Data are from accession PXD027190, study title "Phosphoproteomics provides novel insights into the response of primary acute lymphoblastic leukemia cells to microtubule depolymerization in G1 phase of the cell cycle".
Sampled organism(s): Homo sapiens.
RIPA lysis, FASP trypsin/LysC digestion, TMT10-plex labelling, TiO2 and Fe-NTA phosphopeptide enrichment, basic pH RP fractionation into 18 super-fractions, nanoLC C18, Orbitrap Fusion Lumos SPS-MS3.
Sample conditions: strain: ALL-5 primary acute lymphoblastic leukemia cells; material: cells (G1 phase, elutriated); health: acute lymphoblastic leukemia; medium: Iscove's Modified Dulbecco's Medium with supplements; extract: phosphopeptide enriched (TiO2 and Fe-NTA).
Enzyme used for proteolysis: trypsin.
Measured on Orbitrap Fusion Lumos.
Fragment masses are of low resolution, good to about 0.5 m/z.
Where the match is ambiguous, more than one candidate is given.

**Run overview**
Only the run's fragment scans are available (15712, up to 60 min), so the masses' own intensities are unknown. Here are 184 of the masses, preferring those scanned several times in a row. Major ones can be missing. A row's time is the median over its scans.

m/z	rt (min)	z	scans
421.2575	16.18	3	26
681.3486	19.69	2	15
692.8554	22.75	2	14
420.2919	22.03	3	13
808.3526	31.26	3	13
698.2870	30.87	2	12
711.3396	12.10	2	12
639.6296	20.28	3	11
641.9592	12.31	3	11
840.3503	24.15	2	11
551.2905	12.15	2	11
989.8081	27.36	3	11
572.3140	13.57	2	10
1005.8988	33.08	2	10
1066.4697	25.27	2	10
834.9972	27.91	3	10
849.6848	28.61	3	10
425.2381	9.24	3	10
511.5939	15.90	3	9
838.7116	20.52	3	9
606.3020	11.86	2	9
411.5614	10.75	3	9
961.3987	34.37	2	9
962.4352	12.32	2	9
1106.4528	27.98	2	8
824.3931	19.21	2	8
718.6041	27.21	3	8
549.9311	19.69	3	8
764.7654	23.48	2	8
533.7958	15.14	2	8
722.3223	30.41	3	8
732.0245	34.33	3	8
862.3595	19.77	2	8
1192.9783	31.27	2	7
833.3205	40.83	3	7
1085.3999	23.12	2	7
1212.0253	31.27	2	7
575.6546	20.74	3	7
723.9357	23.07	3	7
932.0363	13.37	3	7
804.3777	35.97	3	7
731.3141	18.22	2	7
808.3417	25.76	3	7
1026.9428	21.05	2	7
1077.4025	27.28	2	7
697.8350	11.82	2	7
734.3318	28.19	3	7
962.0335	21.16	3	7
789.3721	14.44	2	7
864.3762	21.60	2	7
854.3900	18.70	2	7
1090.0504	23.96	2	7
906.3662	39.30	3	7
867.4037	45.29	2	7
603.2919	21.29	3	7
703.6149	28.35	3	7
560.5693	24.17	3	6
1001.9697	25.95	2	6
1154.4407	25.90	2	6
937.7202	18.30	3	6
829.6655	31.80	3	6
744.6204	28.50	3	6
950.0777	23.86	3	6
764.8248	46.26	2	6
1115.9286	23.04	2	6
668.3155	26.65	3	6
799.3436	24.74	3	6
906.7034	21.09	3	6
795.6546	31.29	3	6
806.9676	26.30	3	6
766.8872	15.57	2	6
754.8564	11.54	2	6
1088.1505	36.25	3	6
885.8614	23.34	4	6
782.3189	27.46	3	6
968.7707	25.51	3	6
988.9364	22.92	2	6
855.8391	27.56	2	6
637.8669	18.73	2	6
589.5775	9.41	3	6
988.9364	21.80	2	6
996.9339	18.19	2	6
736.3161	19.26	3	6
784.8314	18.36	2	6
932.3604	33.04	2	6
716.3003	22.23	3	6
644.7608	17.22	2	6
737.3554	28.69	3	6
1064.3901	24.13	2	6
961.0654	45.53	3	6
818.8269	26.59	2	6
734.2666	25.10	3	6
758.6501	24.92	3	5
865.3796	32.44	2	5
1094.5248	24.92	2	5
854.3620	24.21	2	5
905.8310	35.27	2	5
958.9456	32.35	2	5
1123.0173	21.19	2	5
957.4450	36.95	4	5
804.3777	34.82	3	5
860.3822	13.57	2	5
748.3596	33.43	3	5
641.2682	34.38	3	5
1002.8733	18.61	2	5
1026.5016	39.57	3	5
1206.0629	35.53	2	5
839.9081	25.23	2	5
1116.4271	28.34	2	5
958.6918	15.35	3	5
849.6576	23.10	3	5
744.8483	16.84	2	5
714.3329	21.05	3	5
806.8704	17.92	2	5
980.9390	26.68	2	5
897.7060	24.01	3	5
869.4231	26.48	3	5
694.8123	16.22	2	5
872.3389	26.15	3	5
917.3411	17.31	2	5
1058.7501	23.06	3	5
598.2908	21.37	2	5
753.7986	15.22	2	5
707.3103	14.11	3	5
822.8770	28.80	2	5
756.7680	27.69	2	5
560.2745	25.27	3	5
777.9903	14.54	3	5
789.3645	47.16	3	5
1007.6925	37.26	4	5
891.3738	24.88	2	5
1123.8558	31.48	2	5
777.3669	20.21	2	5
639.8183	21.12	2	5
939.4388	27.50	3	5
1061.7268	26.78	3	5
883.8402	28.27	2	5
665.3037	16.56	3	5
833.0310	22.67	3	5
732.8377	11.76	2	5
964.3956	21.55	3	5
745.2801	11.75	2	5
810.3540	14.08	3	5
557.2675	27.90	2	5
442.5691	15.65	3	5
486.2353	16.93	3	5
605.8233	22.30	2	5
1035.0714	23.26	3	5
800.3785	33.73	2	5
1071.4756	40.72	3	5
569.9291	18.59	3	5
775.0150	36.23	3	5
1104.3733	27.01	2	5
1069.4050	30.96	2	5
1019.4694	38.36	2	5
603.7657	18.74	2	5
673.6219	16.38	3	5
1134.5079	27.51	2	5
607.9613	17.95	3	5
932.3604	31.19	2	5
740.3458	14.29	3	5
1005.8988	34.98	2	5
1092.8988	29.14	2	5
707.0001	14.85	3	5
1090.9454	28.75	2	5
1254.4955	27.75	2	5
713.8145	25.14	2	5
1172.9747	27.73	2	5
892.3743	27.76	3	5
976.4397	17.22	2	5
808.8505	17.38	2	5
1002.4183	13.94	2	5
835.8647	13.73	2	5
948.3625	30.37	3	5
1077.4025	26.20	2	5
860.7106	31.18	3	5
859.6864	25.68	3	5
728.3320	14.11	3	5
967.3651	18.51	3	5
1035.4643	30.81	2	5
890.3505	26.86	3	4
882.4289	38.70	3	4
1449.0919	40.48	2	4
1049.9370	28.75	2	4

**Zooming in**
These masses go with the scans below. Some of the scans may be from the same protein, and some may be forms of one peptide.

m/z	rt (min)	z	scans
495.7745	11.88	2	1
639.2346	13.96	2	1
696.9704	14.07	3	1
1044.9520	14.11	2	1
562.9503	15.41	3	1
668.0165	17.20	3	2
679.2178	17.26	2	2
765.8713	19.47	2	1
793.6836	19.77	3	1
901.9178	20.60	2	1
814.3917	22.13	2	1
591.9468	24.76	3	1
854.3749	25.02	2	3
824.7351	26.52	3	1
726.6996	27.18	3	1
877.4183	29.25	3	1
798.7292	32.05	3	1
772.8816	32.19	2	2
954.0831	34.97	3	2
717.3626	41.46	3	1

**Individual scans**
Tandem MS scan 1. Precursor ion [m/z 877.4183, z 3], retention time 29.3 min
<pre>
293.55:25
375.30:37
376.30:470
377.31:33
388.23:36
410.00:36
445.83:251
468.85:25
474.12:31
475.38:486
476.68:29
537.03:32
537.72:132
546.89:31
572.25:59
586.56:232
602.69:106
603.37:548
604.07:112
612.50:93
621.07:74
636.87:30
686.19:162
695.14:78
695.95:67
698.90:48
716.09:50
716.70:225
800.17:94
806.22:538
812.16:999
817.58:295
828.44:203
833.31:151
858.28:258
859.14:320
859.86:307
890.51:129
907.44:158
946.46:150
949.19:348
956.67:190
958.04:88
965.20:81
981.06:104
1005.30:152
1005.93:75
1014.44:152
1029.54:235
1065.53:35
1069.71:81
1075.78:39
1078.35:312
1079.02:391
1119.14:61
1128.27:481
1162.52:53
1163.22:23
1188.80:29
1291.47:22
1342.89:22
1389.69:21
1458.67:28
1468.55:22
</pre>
Fragment ions: {"376.30": "y(1)", "377.31": "y(1) M+1", "388.23": "b(4)²⁺", "445.83": "b(5)²⁺", "475.38": "y(2)", "537.72": "b(7)-H3PO4²⁺", "603.37": "y(3)", "612.50": "b(3)", "686.19": "b(9)-H3PO4²⁺", "716.70": "y(4)", "817.58": "y(5)", "858.28": "b(12)-H3PO4²⁺", "890.51": "b(5)", "907.44": "b(12)²⁺", "946.46": "y(6)", "949.19": "b(13)-H2O²⁺", "958.04": "b(13)²⁺", "1014.44": "b(14)²⁺", "1029.54": "b(15)-H3PO4²⁺ or a(6)", "1069.71": "b(15)-H2O²⁺", "1075.78": "y(7)", "1078.35": "b(15)²⁺", "1119.14": "b(16)-H2O²⁺", "1128.27": "b(16)²⁺", "1458.67": "y(10)", "1468.55": "b(9)"}
ID: (tmt)-RIIYDS(ph)DS(ph)ESEETLQVK(tmt) 95%
Source protein: Replication factor C subunit 1 (RFC1, P35251)

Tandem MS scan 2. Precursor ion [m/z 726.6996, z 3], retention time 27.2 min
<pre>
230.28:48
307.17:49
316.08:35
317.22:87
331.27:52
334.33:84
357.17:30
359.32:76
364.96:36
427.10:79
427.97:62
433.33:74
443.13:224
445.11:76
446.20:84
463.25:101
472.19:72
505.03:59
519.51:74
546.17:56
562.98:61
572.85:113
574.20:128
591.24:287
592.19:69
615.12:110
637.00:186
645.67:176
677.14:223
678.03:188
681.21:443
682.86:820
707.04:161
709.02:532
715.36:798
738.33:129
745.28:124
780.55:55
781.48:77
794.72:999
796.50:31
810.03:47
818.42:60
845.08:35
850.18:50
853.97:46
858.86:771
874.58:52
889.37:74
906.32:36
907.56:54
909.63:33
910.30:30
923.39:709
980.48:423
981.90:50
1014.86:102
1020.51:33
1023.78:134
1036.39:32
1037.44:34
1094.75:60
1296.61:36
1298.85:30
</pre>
Fragment ions: {"316.08": "y(3)-H2O", "317.22": "y(3)-NH3", "334.33": "y(3)", "446.20": "y(4)-NH3", "463.25": "y(4)", "574.20": "y(5)-NH3", "591.24": "y(5)", "592.19": "y(5) M+1", "645.67": "b(7)²⁺", "681.21": "b(8)²⁺", "738.33": "b(9)²⁺", "745.28": "b(10)-H3PO4²⁺", "794.72": "b(10)²⁺", "818.42": "y(7)", "858.86": "b(11)²⁺", "874.58": "b(4)", "889.37": "y(8)", "923.39": "b(12)²⁺", "980.48": "b(13)²⁺", "1014.86": "b(14)-H2O²⁺ or b(14)-NH3²⁺", "1023.78": "b(14)²⁺", "1036.39": "y(9)"}
ID: (tmt)-LK(tmt)SSTS(ph)FANIQENSN 55%; or (tmt)-LK(tmt)SST(ph)SFANIQENSN 20%; or (tmt)-LK(tmt)SS(ph)TSFANIQENSN 10%; or (tmt)-LK(tmt)S(ph)STSFANIQENSN 10%
The fragments leave the site open.
Source protein: Osteopetrosis-associated transmembrane protein 1 (OSTM1, Q86WC4)

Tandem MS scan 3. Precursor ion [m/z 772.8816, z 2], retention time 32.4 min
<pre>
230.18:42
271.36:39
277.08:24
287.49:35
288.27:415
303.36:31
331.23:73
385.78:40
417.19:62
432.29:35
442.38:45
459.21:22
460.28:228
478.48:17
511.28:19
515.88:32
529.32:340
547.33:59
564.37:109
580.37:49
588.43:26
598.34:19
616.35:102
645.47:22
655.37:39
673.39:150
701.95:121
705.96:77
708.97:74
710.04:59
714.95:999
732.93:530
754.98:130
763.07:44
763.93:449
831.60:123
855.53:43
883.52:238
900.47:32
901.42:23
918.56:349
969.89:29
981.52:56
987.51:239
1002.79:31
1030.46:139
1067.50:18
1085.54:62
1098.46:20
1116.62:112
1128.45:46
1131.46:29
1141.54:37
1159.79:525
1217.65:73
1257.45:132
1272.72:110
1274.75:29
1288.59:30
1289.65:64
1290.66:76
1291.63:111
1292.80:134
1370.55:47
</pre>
Fragment ions: {"288.27": "y(2)", "303.36": "a(1)", "331.23": "b(1)", "417.19": "y(3)", "432.29": "a(2)", "442.38": "b(2)-H2O", "460.28": "b(2)", "529.32": "b(3)-H3PO4", "547.33": "y(4)-NH3", "564.37": "y(4)", "616.35": "b(4)-H3PO4", "673.39": "b(5)-H3PO4", "763.93": "precursor-H2O²⁺", "831.60": "y(7)", "883.52": "b(7)-H3PO4", "900.47": "y(8)-H2O", "901.42": "y(8)-H2O M+1", "918.56": "y(8)", "981.52": "b(7)", "987.51": "y(9)-H3PO4", "1030.46": "b(8)-H3PO4", "1067.50": "y(9)-H2O", "1085.54": "y(9)", "1116.62": "y(10)-H3PO4", "1128.45": "b(8)", "1272.72": "b(10)-H3PO4", "1370.55": "b(10)"}
ID: (tmt)-TES(ph)SGPLFELR 75%; or (tmt)-TESS(ph)GPLFELR 25%
The fragments leave the site open.
Source protein: Nck-associated protein 5 (NCKAP5, O14513)

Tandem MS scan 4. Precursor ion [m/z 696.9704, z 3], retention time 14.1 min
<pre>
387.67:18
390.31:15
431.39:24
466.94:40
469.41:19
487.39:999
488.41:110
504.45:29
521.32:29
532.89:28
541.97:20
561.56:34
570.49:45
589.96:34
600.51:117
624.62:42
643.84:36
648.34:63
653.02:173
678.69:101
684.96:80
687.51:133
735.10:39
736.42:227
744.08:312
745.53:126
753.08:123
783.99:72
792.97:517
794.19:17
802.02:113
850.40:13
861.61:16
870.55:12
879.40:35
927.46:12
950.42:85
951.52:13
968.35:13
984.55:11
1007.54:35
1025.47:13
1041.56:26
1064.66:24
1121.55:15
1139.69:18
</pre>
Fragment ions: {"487.39": "y(4)", "521.32": "y(12)-H3PO4²⁺", "541.97": "y(11)²⁺", "570.49": "y(12)²⁺", "589.96": "b(13)²⁺", "600.51": "y(5) or y(14)-H3PO4²⁺", "624.62": "b(14)-H3PO4²⁺", "648.34": "b(5)", "653.02": "b(15)-H3PO4²⁺", "687.51": "y(6)", "736.42": "b(16)-H2O²⁺", "744.08": "y(7)", "745.53": "b(16)²⁺", "753.08": "b(17)-H3PO4²⁺", "870.55": "y(9)-H3PO4", "879.40": "b(8)", "927.46": "y(10)-H3PO4", "950.42": "b(9)", "951.52": "b(9) M+1", "984.55": "y(11)-H3PO4", "1007.54": "b(10)", "1025.47": "y(10)", "1041.56": "y(12)-H3PO4", "1064.66": "b(11)"}
ID: (tmt)-GGGSC(cam)SGSAGGGGS(ph)GSLPSQR 95%; or (tmt)-GGGSC(cam)SGSAGGGGSGS(ph)LPSQR 5%
The fragments leave the site open.
Source protein: Protein CASC3 (CASC3, O15234)

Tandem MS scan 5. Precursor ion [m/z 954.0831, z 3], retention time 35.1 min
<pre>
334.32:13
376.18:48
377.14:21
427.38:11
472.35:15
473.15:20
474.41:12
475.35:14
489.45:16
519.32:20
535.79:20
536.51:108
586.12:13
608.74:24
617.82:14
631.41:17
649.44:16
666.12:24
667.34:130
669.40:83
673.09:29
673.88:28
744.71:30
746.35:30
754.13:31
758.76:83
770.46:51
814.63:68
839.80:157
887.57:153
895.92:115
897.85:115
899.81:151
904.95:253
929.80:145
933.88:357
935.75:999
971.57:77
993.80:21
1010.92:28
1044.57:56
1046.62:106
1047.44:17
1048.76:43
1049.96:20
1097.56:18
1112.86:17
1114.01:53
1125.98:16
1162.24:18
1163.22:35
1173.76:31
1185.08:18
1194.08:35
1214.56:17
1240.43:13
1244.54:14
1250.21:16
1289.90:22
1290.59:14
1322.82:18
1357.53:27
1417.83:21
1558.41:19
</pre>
Fragment ions: {"376.18": "y(1)", "519.32": "y(2)-NH3", "536.51": "y(2)", "667.34": "y(3)", "669.40": "b(4)", "770.46": "b(5)", "814.63": "y(4)", "899.81": "b(13)-H2O²⁺ or y(12)-NH3²⁺", "929.80": "y(5)", "933.88": "b(6)", "1044.57": "y(6)", "1046.62": "b(7)", "1047.44": "b(7) M+1", "1048.76": "b(16)-H3PO4²⁺", "1114.01": "b(17)-H3PO4²⁺", "1163.22": "b(17)²⁺", "1173.76": "y(7)", "1194.08": "b(18)-H3PO4²⁺", "1417.83": "y(9)"}
ID: (tmt)-QDPVTYIS(ph)ETDEEDDFMC(cam)K(tmt) 80%; or (tmt)-QDPVTYISET(ph)DEEDDFMC(cam)K(tmt) 20%
The fragments leave the site open.
Source protein: Replication factor C subunit 1 (RFC1, P35251)

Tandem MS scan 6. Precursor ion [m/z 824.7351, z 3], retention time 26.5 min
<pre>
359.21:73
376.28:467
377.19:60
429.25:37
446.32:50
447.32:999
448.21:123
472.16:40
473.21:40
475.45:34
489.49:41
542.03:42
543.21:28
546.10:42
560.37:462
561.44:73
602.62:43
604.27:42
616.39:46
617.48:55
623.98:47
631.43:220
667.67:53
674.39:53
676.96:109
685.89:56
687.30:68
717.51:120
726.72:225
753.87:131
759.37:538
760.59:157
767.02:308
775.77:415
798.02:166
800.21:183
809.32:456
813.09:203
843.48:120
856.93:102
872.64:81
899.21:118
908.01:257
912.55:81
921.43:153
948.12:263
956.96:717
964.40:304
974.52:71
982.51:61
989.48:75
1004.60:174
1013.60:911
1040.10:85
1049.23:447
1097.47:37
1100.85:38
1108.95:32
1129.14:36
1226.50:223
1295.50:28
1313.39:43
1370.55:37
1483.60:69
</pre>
Fragment ions: {"376.28": "y(1)", "377.19": "y(1) M+1", "447.32": "y(2)", "448.21": "y(2) M+1", "472.16": "b(2)", "560.37": "y(3)", "561.44": "y(3) M+1", "623.98": "y(10)²⁺", "631.43": "y(4)", "676.96": "b(10)-H2O²⁺", "685.89": "b(10)²⁺", "856.93": "b(13)²⁺", "872.64": "b(14)-H3PO4²⁺", "908.01": "b(15)-H3PO4²⁺", "912.55": "b(14)-H2O²⁺", "921.43": "b(14)²⁺", "948.12": "b(15)-H2O²⁺", "956.96": "b(15)²⁺", "964.40": "b(6)-H2O or b(16)-H3PO4²⁺", "982.51": "b(6)", "989.48": "y(7)", "1004.60": "b(16)-H2O²⁺", "1013.60": "b(16)²⁺", "1040.10": "b(17)-H2O²⁺", "1049.23": "b(17)²⁺", "1097.47": "b(7)", "1226.50": "b(8)", "1295.50": "b(9)-H2O", "1370.55": "b(10)", "1483.60": "b(11)"}
ID: (tmt)-ELS(ph)QNTDESGLNDEAIAK(tmt) 99%
Source protein: Replication factor C subunit 1 (RFC1, P35251)

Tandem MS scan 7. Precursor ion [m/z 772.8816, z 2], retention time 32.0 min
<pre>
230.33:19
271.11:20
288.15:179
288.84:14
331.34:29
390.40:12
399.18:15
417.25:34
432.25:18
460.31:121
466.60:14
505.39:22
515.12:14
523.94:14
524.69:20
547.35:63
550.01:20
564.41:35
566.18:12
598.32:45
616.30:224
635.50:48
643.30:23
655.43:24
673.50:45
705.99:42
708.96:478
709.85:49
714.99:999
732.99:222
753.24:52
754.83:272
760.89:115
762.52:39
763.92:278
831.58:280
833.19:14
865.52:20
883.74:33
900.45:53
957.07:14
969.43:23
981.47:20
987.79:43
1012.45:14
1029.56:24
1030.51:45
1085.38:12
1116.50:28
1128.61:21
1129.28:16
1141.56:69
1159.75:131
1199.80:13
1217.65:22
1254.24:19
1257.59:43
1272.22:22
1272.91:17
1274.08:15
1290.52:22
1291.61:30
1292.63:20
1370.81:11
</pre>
Fragment ions: {"288.15": "y(2)", "331.34": "b(1)", "417.25": "y(3)", "460.31": "b(2)", "564.41": "y(4)", "616.30": "b(4)-H3PO4", "673.50": "b(5)-H3PO4", "753.24": "b(5)-H2O", "763.92": "precursor-H2O²⁺", "831.58": "y(7)", "900.45": "y(8)-H3PO4", "1030.51": "b(8)-H3PO4", "1116.50": "y(10)-H3PO4", "1128.61": "b(8)", "1159.75": "b(9)-H3PO4", "1257.59": "b(9)"}
ID: (tmt)-TESS(ph)GPLFELR 95%; or (tmt)-TES(ph)SGPLFELR 5%
The fragments leave the site open.
Source protein: Nck-associated protein 5 (NCKAP5, O14513)

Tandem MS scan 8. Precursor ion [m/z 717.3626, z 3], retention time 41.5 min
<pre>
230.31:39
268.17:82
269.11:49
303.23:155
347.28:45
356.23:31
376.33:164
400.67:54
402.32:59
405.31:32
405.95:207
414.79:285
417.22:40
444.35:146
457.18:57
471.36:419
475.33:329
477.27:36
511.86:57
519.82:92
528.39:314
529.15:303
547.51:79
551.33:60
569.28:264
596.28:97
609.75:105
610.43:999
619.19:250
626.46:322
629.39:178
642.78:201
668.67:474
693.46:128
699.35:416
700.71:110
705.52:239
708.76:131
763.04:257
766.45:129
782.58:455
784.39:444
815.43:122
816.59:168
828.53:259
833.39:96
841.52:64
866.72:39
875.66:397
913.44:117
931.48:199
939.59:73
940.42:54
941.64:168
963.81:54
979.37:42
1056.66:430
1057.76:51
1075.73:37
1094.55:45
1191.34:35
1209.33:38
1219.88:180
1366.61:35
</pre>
Fragment ions: {"303.23": "y(2)", "402.32": "y(3)", "414.79": "b(6)²⁺", "417.22": "y(8)-H3PO4²⁺", "444.35": "b(2)", "471.36": "y(4)-H3PO4", "519.82": "b(8)-H2O²⁺", "551.33": "y(4)-H2O", "569.28": "y(4)", "596.28": "y(10)-H2O²⁺", "610.43": "b(9)²⁺", "626.46": "y(5)", "629.39": "y(6)-H3PO4", "763.04": "b(12)²⁺", "766.45": "y(7)-H2O", "782.58": "b(13)-H2O²⁺", "784.39": "y(7)", "828.53": "b(6)", "833.39": "y(8)-H3PO4", "913.44": "y(8)-H2O", "931.48": "y(8)", "939.59": "b(16)-H3PO4²⁺", "941.64": "b(7)", "1056.66": "b(8)", "1057.76": "b(8) M+1", "1094.55": "y(9)"}
ID: (tmt)-LTPTSVLDYFGTGS(ph)VQR 98%
Source protein: Replication factor C subunit 1 (RFC1, P35251)

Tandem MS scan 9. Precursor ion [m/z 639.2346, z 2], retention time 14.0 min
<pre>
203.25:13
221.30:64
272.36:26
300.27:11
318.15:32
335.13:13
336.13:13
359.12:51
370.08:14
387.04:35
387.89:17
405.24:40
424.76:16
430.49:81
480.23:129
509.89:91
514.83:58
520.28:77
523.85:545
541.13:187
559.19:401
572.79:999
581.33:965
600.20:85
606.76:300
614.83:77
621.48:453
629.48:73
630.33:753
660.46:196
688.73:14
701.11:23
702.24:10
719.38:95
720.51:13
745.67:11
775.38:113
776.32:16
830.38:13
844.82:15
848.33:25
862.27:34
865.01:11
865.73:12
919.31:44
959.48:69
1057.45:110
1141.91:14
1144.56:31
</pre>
Fragment ions: {"221.30": "y(2)", "318.15": "y(3)-H2O", "336.13": "y(3)", "359.12": "b(1)", "405.24": "y(4)-H3PO4", "430.49": "b(2)", "520.28": "y(5)-H3PO4", "541.13": "b(3)-H2O", "559.19": "b(3)", "600.20": "y(5)-H2O", "621.48": "y(6)-H3PO4", "630.33": "precursor-H2O²⁺", "660.46": "b(4)", "701.11": "y(6)-H2O", "702.24": "y(6)-H2O M+1", "719.38": "y(6)", "720.51": "y(6) M+1", "775.38": "b(5)", "776.32": "b(5) M+1", "848.33": "y(7)", "919.31": "y(8)", "959.48": "b(7)-H3PO4", "1057.45": "b(7)", "1144.56": "b(8)"}
ID: (tmt)-EAETDS(ph)DSD 98%
Source protein: U5 small nuclear ribonucleoprotein 200 kDa helicase (SNRNP200, O75643)

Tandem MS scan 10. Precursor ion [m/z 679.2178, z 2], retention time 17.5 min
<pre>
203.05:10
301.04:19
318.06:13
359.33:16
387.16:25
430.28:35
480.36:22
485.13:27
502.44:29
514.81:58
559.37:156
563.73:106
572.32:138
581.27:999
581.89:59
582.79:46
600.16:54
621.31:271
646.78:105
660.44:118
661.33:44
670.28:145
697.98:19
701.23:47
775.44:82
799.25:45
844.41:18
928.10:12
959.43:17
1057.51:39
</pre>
Compared with scan 9, the neutral mass is about 79.97 Da heavier. Shared peaks include that scan's b(1), b(2), b(3), b(4), b(5) and b(7). Shifted by that mass: that scan's y(2) to 301.04, y(6) to 799.25.
Fragment ions: {"203.05": "y(2)-H3PO4", "301.04": "y(2)", "359.33": "b(1)", "430.28": "b(2)", "485.13": "y(4)-H3PO4", "559.37": "b(3)", "600.16": "y(5)-H3PO4", "660.44": "b(4)", "661.33": "b(4) M+1", "670.28": "precursor-H2O²⁺", "701.23": "y(6)-H3PO4", "775.44": "b(5)", "799.25": "y(6)", "844.41": "b(6)-H3PO4", "959.43": "b(7)-H3PO4", "1057.51": "b(7)"}
ID: (tmt)-EAETDS(ph)DS(ph)D 99%
Source protein: U5 small nuclear ribonucleoprotein 200 kDa helicase (SNRNP200, O75643)

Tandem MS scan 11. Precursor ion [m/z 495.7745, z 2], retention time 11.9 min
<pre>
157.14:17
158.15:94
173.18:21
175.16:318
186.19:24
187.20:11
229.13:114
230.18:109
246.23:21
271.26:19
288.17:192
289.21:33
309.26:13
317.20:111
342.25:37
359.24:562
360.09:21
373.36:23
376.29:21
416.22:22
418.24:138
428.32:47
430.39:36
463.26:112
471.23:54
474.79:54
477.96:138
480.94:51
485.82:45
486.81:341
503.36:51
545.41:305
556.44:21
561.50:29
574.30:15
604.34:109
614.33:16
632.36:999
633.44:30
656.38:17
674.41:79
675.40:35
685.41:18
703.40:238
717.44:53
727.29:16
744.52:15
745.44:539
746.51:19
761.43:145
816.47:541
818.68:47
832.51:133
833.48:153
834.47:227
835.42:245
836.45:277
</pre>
Fragment ions: {"157.14": "y(1)-H2O", "158.15": "y(1)-NH3", "175.16": "y(1)", "229.13": "y(2)-NH3", "246.23": "y(2)", "317.20": "b(1)", "342.25": "y(3)-NH3", "359.24": "y(3)", "360.09": "y(3) M+1", "418.24": "a(2)", "428.32": "b(2)-H2O", "471.23": "y(4)-NH3", "486.81": "precursor-H2O²⁺", "503.36": "b(3)", "545.41": "y(5)", "604.34": "a(4)", "614.33": "b(4)-H2O", "632.36": "b(4)", "633.44": "b(4) M+1", "656.38": "y(6)-H2O", "674.41": "y(6)", "675.40": "y(6) M+1", "717.44": "a(5)", "745.44": "b(5)", "746.51": "b(5) M+1", "816.47": "b(6)"}
ID: (tmt)-SEGEIAR 85%; or something unlisted 15%

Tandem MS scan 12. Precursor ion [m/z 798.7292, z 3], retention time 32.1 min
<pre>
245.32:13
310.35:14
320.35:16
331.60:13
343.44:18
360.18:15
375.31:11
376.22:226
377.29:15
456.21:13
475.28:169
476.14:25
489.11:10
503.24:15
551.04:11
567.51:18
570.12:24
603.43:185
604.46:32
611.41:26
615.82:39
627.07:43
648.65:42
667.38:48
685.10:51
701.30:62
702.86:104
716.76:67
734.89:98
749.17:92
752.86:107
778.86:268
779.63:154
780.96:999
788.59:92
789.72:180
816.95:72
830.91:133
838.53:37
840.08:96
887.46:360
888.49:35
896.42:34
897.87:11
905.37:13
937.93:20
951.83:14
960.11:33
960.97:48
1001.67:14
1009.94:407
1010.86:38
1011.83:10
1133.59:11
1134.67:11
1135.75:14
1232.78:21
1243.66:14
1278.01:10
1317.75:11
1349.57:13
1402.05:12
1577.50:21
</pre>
Fragment ions: {"376.22": "y(1)", "377.29": "y(1) M+1", "475.28": "y(2)", "476.14": "y(2) M+1", "603.43": "y(3)", "604.46": "y(3) M+1", "611.41": "b(9)-H3PO4²⁺", "789.72": "b(11)²⁺", "830.91": "y(12)²⁺ or b(12)-H2O²⁺", "840.08": "b(12)²⁺", "887.46": "b(13)-H2O²⁺", "896.42": "b(13)²⁺", "1009.94": "b(15)²⁺", "1134.67": "b(8)-H3PO4", "1232.78": "b(8)", "1577.50": "b(11)"}
ID: (tmt)-IIYDS(ph)DSESEETLQVK(tmt) 45%; or (tmt)-IIYDSDS(ph)ESEETLQVK(tmt) 40%; or (tmt)-IIYDSDSES(ph)EETLQVK(tmt) 5%
The fragments leave the site open.
Source protein: Replication factor C subunit 1 (RFC1, P35251)

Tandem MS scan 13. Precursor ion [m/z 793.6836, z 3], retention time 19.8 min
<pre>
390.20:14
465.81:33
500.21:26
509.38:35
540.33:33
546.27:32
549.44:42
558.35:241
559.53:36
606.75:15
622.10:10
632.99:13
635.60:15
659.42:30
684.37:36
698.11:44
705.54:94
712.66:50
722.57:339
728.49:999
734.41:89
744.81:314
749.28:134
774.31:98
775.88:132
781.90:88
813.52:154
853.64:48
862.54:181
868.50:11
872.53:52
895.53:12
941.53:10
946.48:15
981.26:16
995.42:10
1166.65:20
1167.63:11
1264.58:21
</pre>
Fragment ions: {"465.81": "b(6)-H3PO4²⁺", "509.38": "b(7)-H3PO4²⁺", "540.33": "y(5)-H2O", "546.27": "b(3)-H3PO4", "558.35": "y(5)", "559.53": "y(5) M+1", "659.42": "b(4)-H3PO4", "684.37": "y(7)-H3PO4", "705.54": "y(15)-H3PO4²⁺", "774.31": "b(5)-H3PO4", "862.54": "b(15)-H3PO4²⁺", "872.53": "b(5)", "941.53": "y(10)-H3PO4", "1166.65": "y(13)-H3PO4", "1264.58": "y(13)"}
ID: (tmt)-SC(cam)S(ph)IDRSPGAGSLGS(ph)PASQR 65%; or (tmt)-S(ph)C(cam)SIDRSPGAGSLGS(ph)PASQR 35%
The fragments leave the site open.
Source protein: LIM domain kinase 1 (LIMK1, P53667)

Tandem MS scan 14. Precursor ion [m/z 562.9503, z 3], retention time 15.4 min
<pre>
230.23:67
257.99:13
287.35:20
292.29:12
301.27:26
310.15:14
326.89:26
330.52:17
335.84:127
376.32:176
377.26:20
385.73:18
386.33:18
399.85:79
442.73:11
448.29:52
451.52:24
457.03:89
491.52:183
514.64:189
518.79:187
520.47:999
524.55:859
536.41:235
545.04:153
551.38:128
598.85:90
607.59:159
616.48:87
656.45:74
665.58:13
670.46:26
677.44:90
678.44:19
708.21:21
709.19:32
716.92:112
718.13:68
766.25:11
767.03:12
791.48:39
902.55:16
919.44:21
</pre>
Fragment ions: {"301.27": "b(3)²⁺", "335.84": "b(4)-H3PO4²⁺", "376.32": "y(1)", "377.26": "y(1) M+1", "386.33": "b(1)", "399.85": "b(5)-H3PO4²⁺", "451.52": "y(5)-H2O²⁺", "457.03": "b(6)-H3PO4²⁺", "491.52": "y(2)", "598.85": "b(7)²⁺", "607.59": "b(8)-H3PO4²⁺", "656.45": "b(8)²⁺", "670.46": "b(4)-H3PO4", "677.44": "y(3)", "678.44": "y(3) M+1", "791.48": "y(4)", "919.44": "y(5)"}
ID: (tmt)-RQSS(ph)QNWDK(tmt) 55%; or (tmt)-RQS(ph)SQNWDK(tmt) 40%
The fragments leave the site open.
Source protein: Nck-associated protein 5 (NCKAP5, O14513)

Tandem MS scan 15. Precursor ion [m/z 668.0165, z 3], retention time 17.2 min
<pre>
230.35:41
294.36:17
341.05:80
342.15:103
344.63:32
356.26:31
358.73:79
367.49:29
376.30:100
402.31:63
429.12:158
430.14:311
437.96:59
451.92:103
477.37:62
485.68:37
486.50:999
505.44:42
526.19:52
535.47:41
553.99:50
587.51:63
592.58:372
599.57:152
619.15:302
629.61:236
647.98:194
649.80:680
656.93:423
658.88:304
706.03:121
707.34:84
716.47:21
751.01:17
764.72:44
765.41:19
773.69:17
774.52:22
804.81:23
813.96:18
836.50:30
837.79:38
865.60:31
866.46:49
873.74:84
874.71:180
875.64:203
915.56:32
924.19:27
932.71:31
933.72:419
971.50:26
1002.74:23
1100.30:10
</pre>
Fragment ions: {"376.30": "y(1)", "402.31": "b(3)²⁺", "451.92": "b(4)²⁺", "486.50": "b(5)-H3PO4²⁺", "505.44": "y(2)", "587.51": "b(1)", "592.58": "y(3)", "599.57": "b(7)-H3PO4²⁺", "656.93": "b(8)-H3PO4²⁺", "706.03": "b(8)²⁺", "707.34": "y(4)", "716.47": "b(2)", "836.50": "y(5)", "874.71": "a(4)", "915.56": "y(6)-H2O", "933.72": "y(6)"}
ID: (tmt)-K(tmt)ESVS(ph)PEDSEK(tmt) 99%
Source protein: Replication factor C subunit 1 (RFC1, P35251)

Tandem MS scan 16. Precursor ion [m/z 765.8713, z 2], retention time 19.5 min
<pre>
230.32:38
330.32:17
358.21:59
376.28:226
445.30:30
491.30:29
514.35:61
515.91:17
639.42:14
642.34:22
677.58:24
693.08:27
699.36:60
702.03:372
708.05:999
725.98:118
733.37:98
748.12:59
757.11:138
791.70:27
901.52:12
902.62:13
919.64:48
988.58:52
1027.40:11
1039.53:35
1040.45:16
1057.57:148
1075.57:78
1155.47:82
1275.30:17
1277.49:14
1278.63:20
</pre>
Fragment ions: {"330.32": "a(1)", "358.21": "b(1)", "376.28": "y(1)", "445.30": "b(2)", "491.30": "y(2)", "514.35": "b(3)-H3PO4", "642.34": "b(4)-H3PO4", "677.58": "y(3)", "757.11": "precursor-H2O²⁺", "901.52": "y(5)-H2O", "919.64": "y(5)", "988.58": "y(6)-H3PO4", "1040.45": "b(6)", "1057.57": "b(7)-H3PO4", "1075.57": "y(7)-H3PO4", "1155.47": "b(7)"}
ID: (tmt)-QSS(ph)QNWDK(tmt) 95%
Source protein: Nck-associated protein 5 (NCKAP5, O14513)

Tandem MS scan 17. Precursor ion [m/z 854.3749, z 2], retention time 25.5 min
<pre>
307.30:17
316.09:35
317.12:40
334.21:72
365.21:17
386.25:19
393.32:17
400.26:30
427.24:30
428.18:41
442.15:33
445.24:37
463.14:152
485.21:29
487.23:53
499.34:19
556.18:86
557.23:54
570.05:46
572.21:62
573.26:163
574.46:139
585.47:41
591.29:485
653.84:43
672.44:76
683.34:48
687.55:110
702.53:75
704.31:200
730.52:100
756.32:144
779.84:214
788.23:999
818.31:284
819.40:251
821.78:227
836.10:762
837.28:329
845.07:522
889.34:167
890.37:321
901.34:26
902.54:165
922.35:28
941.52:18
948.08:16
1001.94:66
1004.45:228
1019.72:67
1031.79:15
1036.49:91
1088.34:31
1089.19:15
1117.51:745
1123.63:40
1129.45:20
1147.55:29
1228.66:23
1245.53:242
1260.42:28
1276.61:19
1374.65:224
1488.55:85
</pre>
Fragment ions: {"316.09": "y(3)-H2O", "334.21": "y(3)", "386.25": "b(2)-H3PO4", "445.24": "y(4)-H2O", "463.14": "y(4)", "487.23": "b(3)-H3PO4", "573.26": "y(5)-H2O", "591.29": "y(5)", "672.44": "b(4)", "704.31": "y(6)", "818.31": "y(7)", "845.07": "precursor-H2O²⁺", "889.34": "y(8)", "890.37": "b(6)", "1004.45": "b(7)", "1019.72": "b(8)-H3PO4", "1036.49": "y(9)", "1117.51": "b(8)", "1123.63": "y(10)", "1147.55": "b(9)-H3PO4", "1228.66": "b(9)-NH3", "1245.53": "b(9)", "1276.61": "b(10)-H3PO4", "1374.65": "b(10)", "1488.55": "b(11)"}
ID: (tmt)-SS(ph)TSFANIQENSN 80%; or (tmt)-S(ph)STSFANIQENSN 10%; or (tmt)-SST(ph)SFANIQENSN 5%
The fragments leave the site open.
Source protein: Osteopetrosis-associated transmembrane protein 1 (OSTM1, Q86WC4)

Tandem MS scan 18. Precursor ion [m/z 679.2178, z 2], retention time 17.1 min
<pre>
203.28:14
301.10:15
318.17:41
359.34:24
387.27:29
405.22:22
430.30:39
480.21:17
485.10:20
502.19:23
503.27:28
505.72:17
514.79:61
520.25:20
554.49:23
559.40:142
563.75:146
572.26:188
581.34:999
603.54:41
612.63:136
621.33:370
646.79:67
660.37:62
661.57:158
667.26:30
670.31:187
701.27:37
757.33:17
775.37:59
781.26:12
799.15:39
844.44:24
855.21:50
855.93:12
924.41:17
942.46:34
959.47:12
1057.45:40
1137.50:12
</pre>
The same precursor as scan 10 and at about the same time. The peaks in common include scan 10's b(1), b(2), b(3), b(4), b(5), b(7), y(2) and y(6).
Fragment ions: {"301.10": "y(2)", "318.17": "y(3)-H3PO4", "359.34": "b(1)", "430.30": "b(2)", "485.10": "y(4)-H3PO4", "559.40": "b(3)", "660.37": "b(4)", "670.31": "precursor-H2O²⁺", "701.27": "y(6)-H3PO4", "775.37": "b(5)", "799.15": "y(6)", "844.44": "b(6)-H3PO4", "924.41": "b(6)-H2O", "942.46": "b(6)", "959.47": "b(7)-H3PO4", "1057.45": "b(7)"}
ID: (tmt)-EAETDS(ph)DS(ph)D 65%; or (tmt)-EAET(ph)DSDS(ph)D 30%
The fragments leave the site open.
Source protein: U5 small nuclear ribonucleoprotein 200 kDa helicase (SNRNP200, O75643)

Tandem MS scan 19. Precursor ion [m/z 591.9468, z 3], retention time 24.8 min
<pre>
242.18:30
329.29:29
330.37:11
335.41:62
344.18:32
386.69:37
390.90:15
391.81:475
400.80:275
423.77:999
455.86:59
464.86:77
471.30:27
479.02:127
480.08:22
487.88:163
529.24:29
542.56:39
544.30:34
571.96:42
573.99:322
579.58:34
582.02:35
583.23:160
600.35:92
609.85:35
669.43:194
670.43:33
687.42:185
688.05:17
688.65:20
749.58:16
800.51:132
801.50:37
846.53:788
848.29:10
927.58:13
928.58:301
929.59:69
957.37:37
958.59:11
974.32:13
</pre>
Fragment ions: {"391.81": "b(6)-H2O²⁺", "400.80": "b(6)²⁺", "423.77": "y(6)²⁺", "455.86": "b(7)-H2O²⁺", "464.86": "b(7)²⁺", "471.30": "b(3)", "479.02": "y(7)-H2O²⁺ or y(7)-NH3²⁺", "487.88": "y(7)²⁺", "544.30": "y(8)²⁺", "600.35": "b(4)", "669.43": "b(5)-H2O", "670.43": "b(5)-H2O M+1", "687.42": "b(5)", "800.51": "b(6) or b(12)²⁺", "846.53": "y(6)", "928.58": "b(7)", "929.59": "b(7) M+1", "957.37": "y(7)-NH3", "974.32": "y(7)"}
ID: (tmt)-GLAESLQPDY(ph)SER 95%
Source protein: Cytokine receptor common subunit gamma (IL2RG, P31785)

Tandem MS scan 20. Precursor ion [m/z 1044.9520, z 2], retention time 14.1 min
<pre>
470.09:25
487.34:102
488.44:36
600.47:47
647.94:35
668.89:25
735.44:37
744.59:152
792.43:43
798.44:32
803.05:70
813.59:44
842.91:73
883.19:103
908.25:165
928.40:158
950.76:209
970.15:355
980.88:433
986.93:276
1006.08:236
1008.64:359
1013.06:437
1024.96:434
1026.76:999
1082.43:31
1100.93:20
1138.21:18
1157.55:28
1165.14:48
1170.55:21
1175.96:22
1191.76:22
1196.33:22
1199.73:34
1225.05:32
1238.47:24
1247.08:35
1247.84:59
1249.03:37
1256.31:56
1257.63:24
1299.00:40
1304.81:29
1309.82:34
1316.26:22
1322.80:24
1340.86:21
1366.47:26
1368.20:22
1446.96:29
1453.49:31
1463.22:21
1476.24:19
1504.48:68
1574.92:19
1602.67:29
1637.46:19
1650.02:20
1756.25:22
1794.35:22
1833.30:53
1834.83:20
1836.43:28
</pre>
Fragment ions: {"487.34": "y(4)", "600.47": "y(5)", "735.44": "b(6)", "744.59": "y(7)", "792.43": "b(7)", "813.59": "y(8)-H3PO4", "950.76": "b(9)", "1082.43": "y(11)", "1199.73": "y(14)-H3PO4", "1247.84": "b(14)-H3PO4", "1249.03": "b(14)-H3PO4 M+1", "1304.81": "b(15)-H3PO4", "1602.67": "b(17)"}
ID: (tmt)-GGGSC(cam)SGSAGGGGS(ph)GSLPSQR 70%; or (tmt)-GGGSC(cam)SGSAGGGGSGS(ph)LPSQR 25%
The fragments leave the site open.
Source protein: Protein CASC3 (CASC3, O15234)

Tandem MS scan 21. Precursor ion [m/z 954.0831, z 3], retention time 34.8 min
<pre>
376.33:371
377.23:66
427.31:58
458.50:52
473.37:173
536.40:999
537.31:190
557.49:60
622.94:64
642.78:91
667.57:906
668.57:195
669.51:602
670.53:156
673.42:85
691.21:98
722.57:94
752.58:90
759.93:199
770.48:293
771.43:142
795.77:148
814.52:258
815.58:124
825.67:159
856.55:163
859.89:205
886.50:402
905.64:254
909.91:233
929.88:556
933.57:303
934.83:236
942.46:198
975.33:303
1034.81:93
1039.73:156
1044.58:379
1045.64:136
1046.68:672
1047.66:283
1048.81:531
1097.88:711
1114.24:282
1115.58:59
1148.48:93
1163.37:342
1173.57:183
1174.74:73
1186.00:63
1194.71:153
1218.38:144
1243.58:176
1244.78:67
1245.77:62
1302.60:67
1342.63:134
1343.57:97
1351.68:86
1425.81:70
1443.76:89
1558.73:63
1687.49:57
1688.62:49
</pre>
Fragment ions: {"376.33": "y(1)", "377.23": "y(1) M+1", "473.37": "b(2)", "536.40": "y(2)", "537.31": "y(2) M+1", "622.94": "b(9)-H3PO4²⁺", "667.57": "y(3)", "668.57": "y(3) M+1", "669.51": "b(4)", "670.53": "b(4) M+1", "673.42": "b(10)-H3PO4²⁺", "722.57": "b(10)²⁺", "752.58": "b(5)-H2O", "759.93": "y(10)²⁺", "770.48": "b(5)", "771.43": "b(5) M+1", "795.77": "b(12)-H3PO4²⁺", "814.52": "y(4)", "815.58": "y(4) M+1", "859.89": "b(13)-H3PO4²⁺", "933.57": "b(6)", "975.33": "b(15)-H3PO4²⁺", "1044.58": "y(6)", "1045.64": "y(6) M+1", "1046.68": "b(7)", "1047.66": "b(7) M+1", "1048.81": "b(16)-H3PO4²⁺", "1097.88": "b(16)²⁺", "1114.24": "b(17)-H3PO4²⁺", "1115.58": "b(8)-H3PO4", "1163.37": "b(17)²⁺", "1173.57": "y(7)", "1174.74": "y(7) M+1", "1194.71": "y(17)²⁺", "1302.60": "y(8)", "1342.63": "b(9)", "1343.57": "b(9) M+1", "1425.81": "b(10)-H2O", "1443.76": "b(10)", "1558.73": "b(11)"}
ID: (tmt)-QDPVTYIS(ph)ETDEEDDFMC(cam)K(tmt) 95%
Source protein: Replication factor C subunit 1 (RFC1, P35251)

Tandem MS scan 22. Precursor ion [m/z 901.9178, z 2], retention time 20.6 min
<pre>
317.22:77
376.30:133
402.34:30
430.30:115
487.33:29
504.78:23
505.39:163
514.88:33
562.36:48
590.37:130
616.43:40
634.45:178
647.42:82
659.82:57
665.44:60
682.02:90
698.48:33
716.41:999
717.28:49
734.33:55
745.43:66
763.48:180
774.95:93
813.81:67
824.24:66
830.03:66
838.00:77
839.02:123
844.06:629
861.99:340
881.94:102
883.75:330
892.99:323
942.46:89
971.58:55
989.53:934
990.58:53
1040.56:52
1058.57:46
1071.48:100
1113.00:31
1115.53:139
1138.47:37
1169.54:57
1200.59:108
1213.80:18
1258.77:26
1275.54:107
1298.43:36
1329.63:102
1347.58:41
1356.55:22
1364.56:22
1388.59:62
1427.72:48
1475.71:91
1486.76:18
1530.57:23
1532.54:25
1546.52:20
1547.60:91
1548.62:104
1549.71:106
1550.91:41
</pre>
Fragment ions: {"317.22": "b(1)", "376.30": "y(1)", "402.34": "a(2)", "430.30": "b(2)", "487.33": "y(2)-H2O", "505.39": "y(2)", "562.36": "a(3)", "590.37": "b(3)", "616.43": "y(3)-H2O", "634.45": "y(3)", "647.42": "b(4)", "716.41": "b(5)-H3PO4", "717.28": "b(5)-H3PO4 M+1", "745.43": "y(4)-H2O", "763.48": "y(4)", "892.99": "precursor-H2O²⁺", "942.46": "b(7)-H3PO4", "971.58": "y(6)-H2O", "989.53": "y(6)", "990.58": "y(6) M+1", "1040.56": "b(7)", "1058.57": "y(7)-H3PO4", "1071.48": "b(8)-H3PO4", "1115.53": "y(8)-H3PO4", "1138.47": "y(7)-H2O", "1169.54": "b(8)", "1200.59": "b(9)-H3PO4", "1275.54": "y(9)-H3PO4", "1298.43": "b(9)", "1329.63": "b(10)-H3PO4", "1356.55": "y(9)-NH3", "1388.59": "y(10)-H3PO4", "1427.72": "b(10)", "1486.76": "y(10)"}
ID: (tmt)-SLC(cam)GS(ph)PEEEEK(tmt) 99%
Source protein: Nck-associated protein 5 (NCKAP5, O14513)

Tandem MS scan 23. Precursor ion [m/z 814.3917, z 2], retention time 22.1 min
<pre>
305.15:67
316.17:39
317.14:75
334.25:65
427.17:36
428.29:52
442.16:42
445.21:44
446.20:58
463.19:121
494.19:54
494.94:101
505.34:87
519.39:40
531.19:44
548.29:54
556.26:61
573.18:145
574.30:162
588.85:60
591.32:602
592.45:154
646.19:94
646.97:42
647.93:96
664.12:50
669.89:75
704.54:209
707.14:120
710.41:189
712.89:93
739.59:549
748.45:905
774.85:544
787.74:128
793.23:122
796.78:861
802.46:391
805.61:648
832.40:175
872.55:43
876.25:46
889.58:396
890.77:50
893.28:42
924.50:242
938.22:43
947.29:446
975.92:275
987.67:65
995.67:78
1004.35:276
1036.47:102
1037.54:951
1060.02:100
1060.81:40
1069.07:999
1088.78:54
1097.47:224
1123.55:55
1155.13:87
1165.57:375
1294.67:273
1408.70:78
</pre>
Fragment ions: {"316.17": "y(3)-H2O", "334.25": "y(3)", "445.21": "y(4)-H2O", "446.20": "y(4)-NH3", "463.19": "y(4)", "505.34": "b(3)", "573.18": "y(5)-H2O", "574.30": "b(4)-H2O or y(5)-NH3", "591.32": "y(5)", "704.54": "y(6)", "739.59": "b(5)", "805.61": "precursor-H2O²⁺", "872.55": "y(8)-NH3", "889.58": "y(8)", "890.77": "y(8) M+1", "924.50": "b(7)", "1036.47": "y(9)", "1037.54": "b(8)", "1123.55": "y(10)", "1165.57": "b(9)", "1294.67": "b(10)", "1408.70": "b(11)"}
ID: (tmt)-SSTSFANIQENSN 99%
Source protein: Osteopetrosis-associated transmembrane protein 1 (OSTM1, Q86WC4)

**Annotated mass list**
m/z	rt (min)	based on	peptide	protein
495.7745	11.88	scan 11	(tmt)-SEGEIAR	-
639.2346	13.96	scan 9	(tmt)-EAETDS(ph)DSD	SNRNP200
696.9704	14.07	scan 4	(tmt)-GGGSC(cam)SGSAGGGGS(ph)GSLPSQR (site uncertain)	CASC3
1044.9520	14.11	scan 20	(tmt)-GGGSC(cam)SGSAGGGGS(ph)GSLPSQR (site uncertain)	CASC3
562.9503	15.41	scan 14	(tmt)-RQSS(ph)QNWDK(tmt) (site uncertain)	NCKAP5
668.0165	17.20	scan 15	(tmt)-K(tmt)ESVS(ph)PEDSEK(tmt)	RFC1
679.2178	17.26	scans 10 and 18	(tmt)-EAETDS(ph)DS(ph)D	SNRNP200
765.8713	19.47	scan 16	(tmt)-QSS(ph)QNWDK(tmt)	NCKAP5
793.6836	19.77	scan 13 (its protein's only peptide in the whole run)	(tmt)-SC(cam)S(ph)IDRSPGAGSLGS(ph)PASQR (site uncertain)	LIMK1 (rests on one peptide)
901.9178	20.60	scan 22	(tmt)-SLC(cam)GS(ph)PEEEEK(tmt)	NCKAP5
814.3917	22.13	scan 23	(tmt)-SSTSFANIQENSN	OSTM1
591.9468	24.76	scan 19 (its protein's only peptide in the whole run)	(tmt)-GLAESLQPDY(ph)SER	IL2RG (rests on one peptide)
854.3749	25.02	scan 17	(tmt)-SS(ph)TSFANIQENSN (site uncertain)	OSTM1
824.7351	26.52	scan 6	(tmt)-ELS(ph)QNTDESGLNDEAIAK(tmt)	RFC1
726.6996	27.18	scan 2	(tmt)-LK(tmt)SSTS(ph)FANIQENSN (site uncertain)	OSTM1
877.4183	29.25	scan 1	(tmt)-RIIYDS(ph)DS(ph)ESEETLQVK(tmt)	RFC1
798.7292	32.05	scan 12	(tmt)-IIYDS(ph)DSESEETLQVK(tmt) (site uncertain)	RFC1
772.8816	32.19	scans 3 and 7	(tmt)-TESS(ph)GPLFELR (site uncertain)	NCKAP5
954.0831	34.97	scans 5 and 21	(tmt)-QDPVTYIS(ph)ETDEEDDFMC(cam)K(tmt)	RFC1
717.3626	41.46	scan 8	(tmt)-LTPTSVLDYFGTGS(ph)VQR	RFC1

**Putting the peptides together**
- Scans 1, 5, 6, 8, 12, 15 and 21: 6 peptides of Replication factor C subunit 1 (RFC1, P35251). These scans cover residues 64-80, 101-119, 160-176, 188-205 and 364-374 of its 1148 residues.
- Scans 2, 17 and 23: 2 peptides of Osteopetrosis-associated transmembrane protein 1 (OSTM1, Q86WC4). These scans cover residues 320-334 of its 334 residues.
- Scans 3, 7, 14, 16 and 22: 4 peptides of Nck-associated protein 5 (NCKAP5, O14513). These scans cover residues 364-372, 626-636 and 850-860 of its 1909 residues.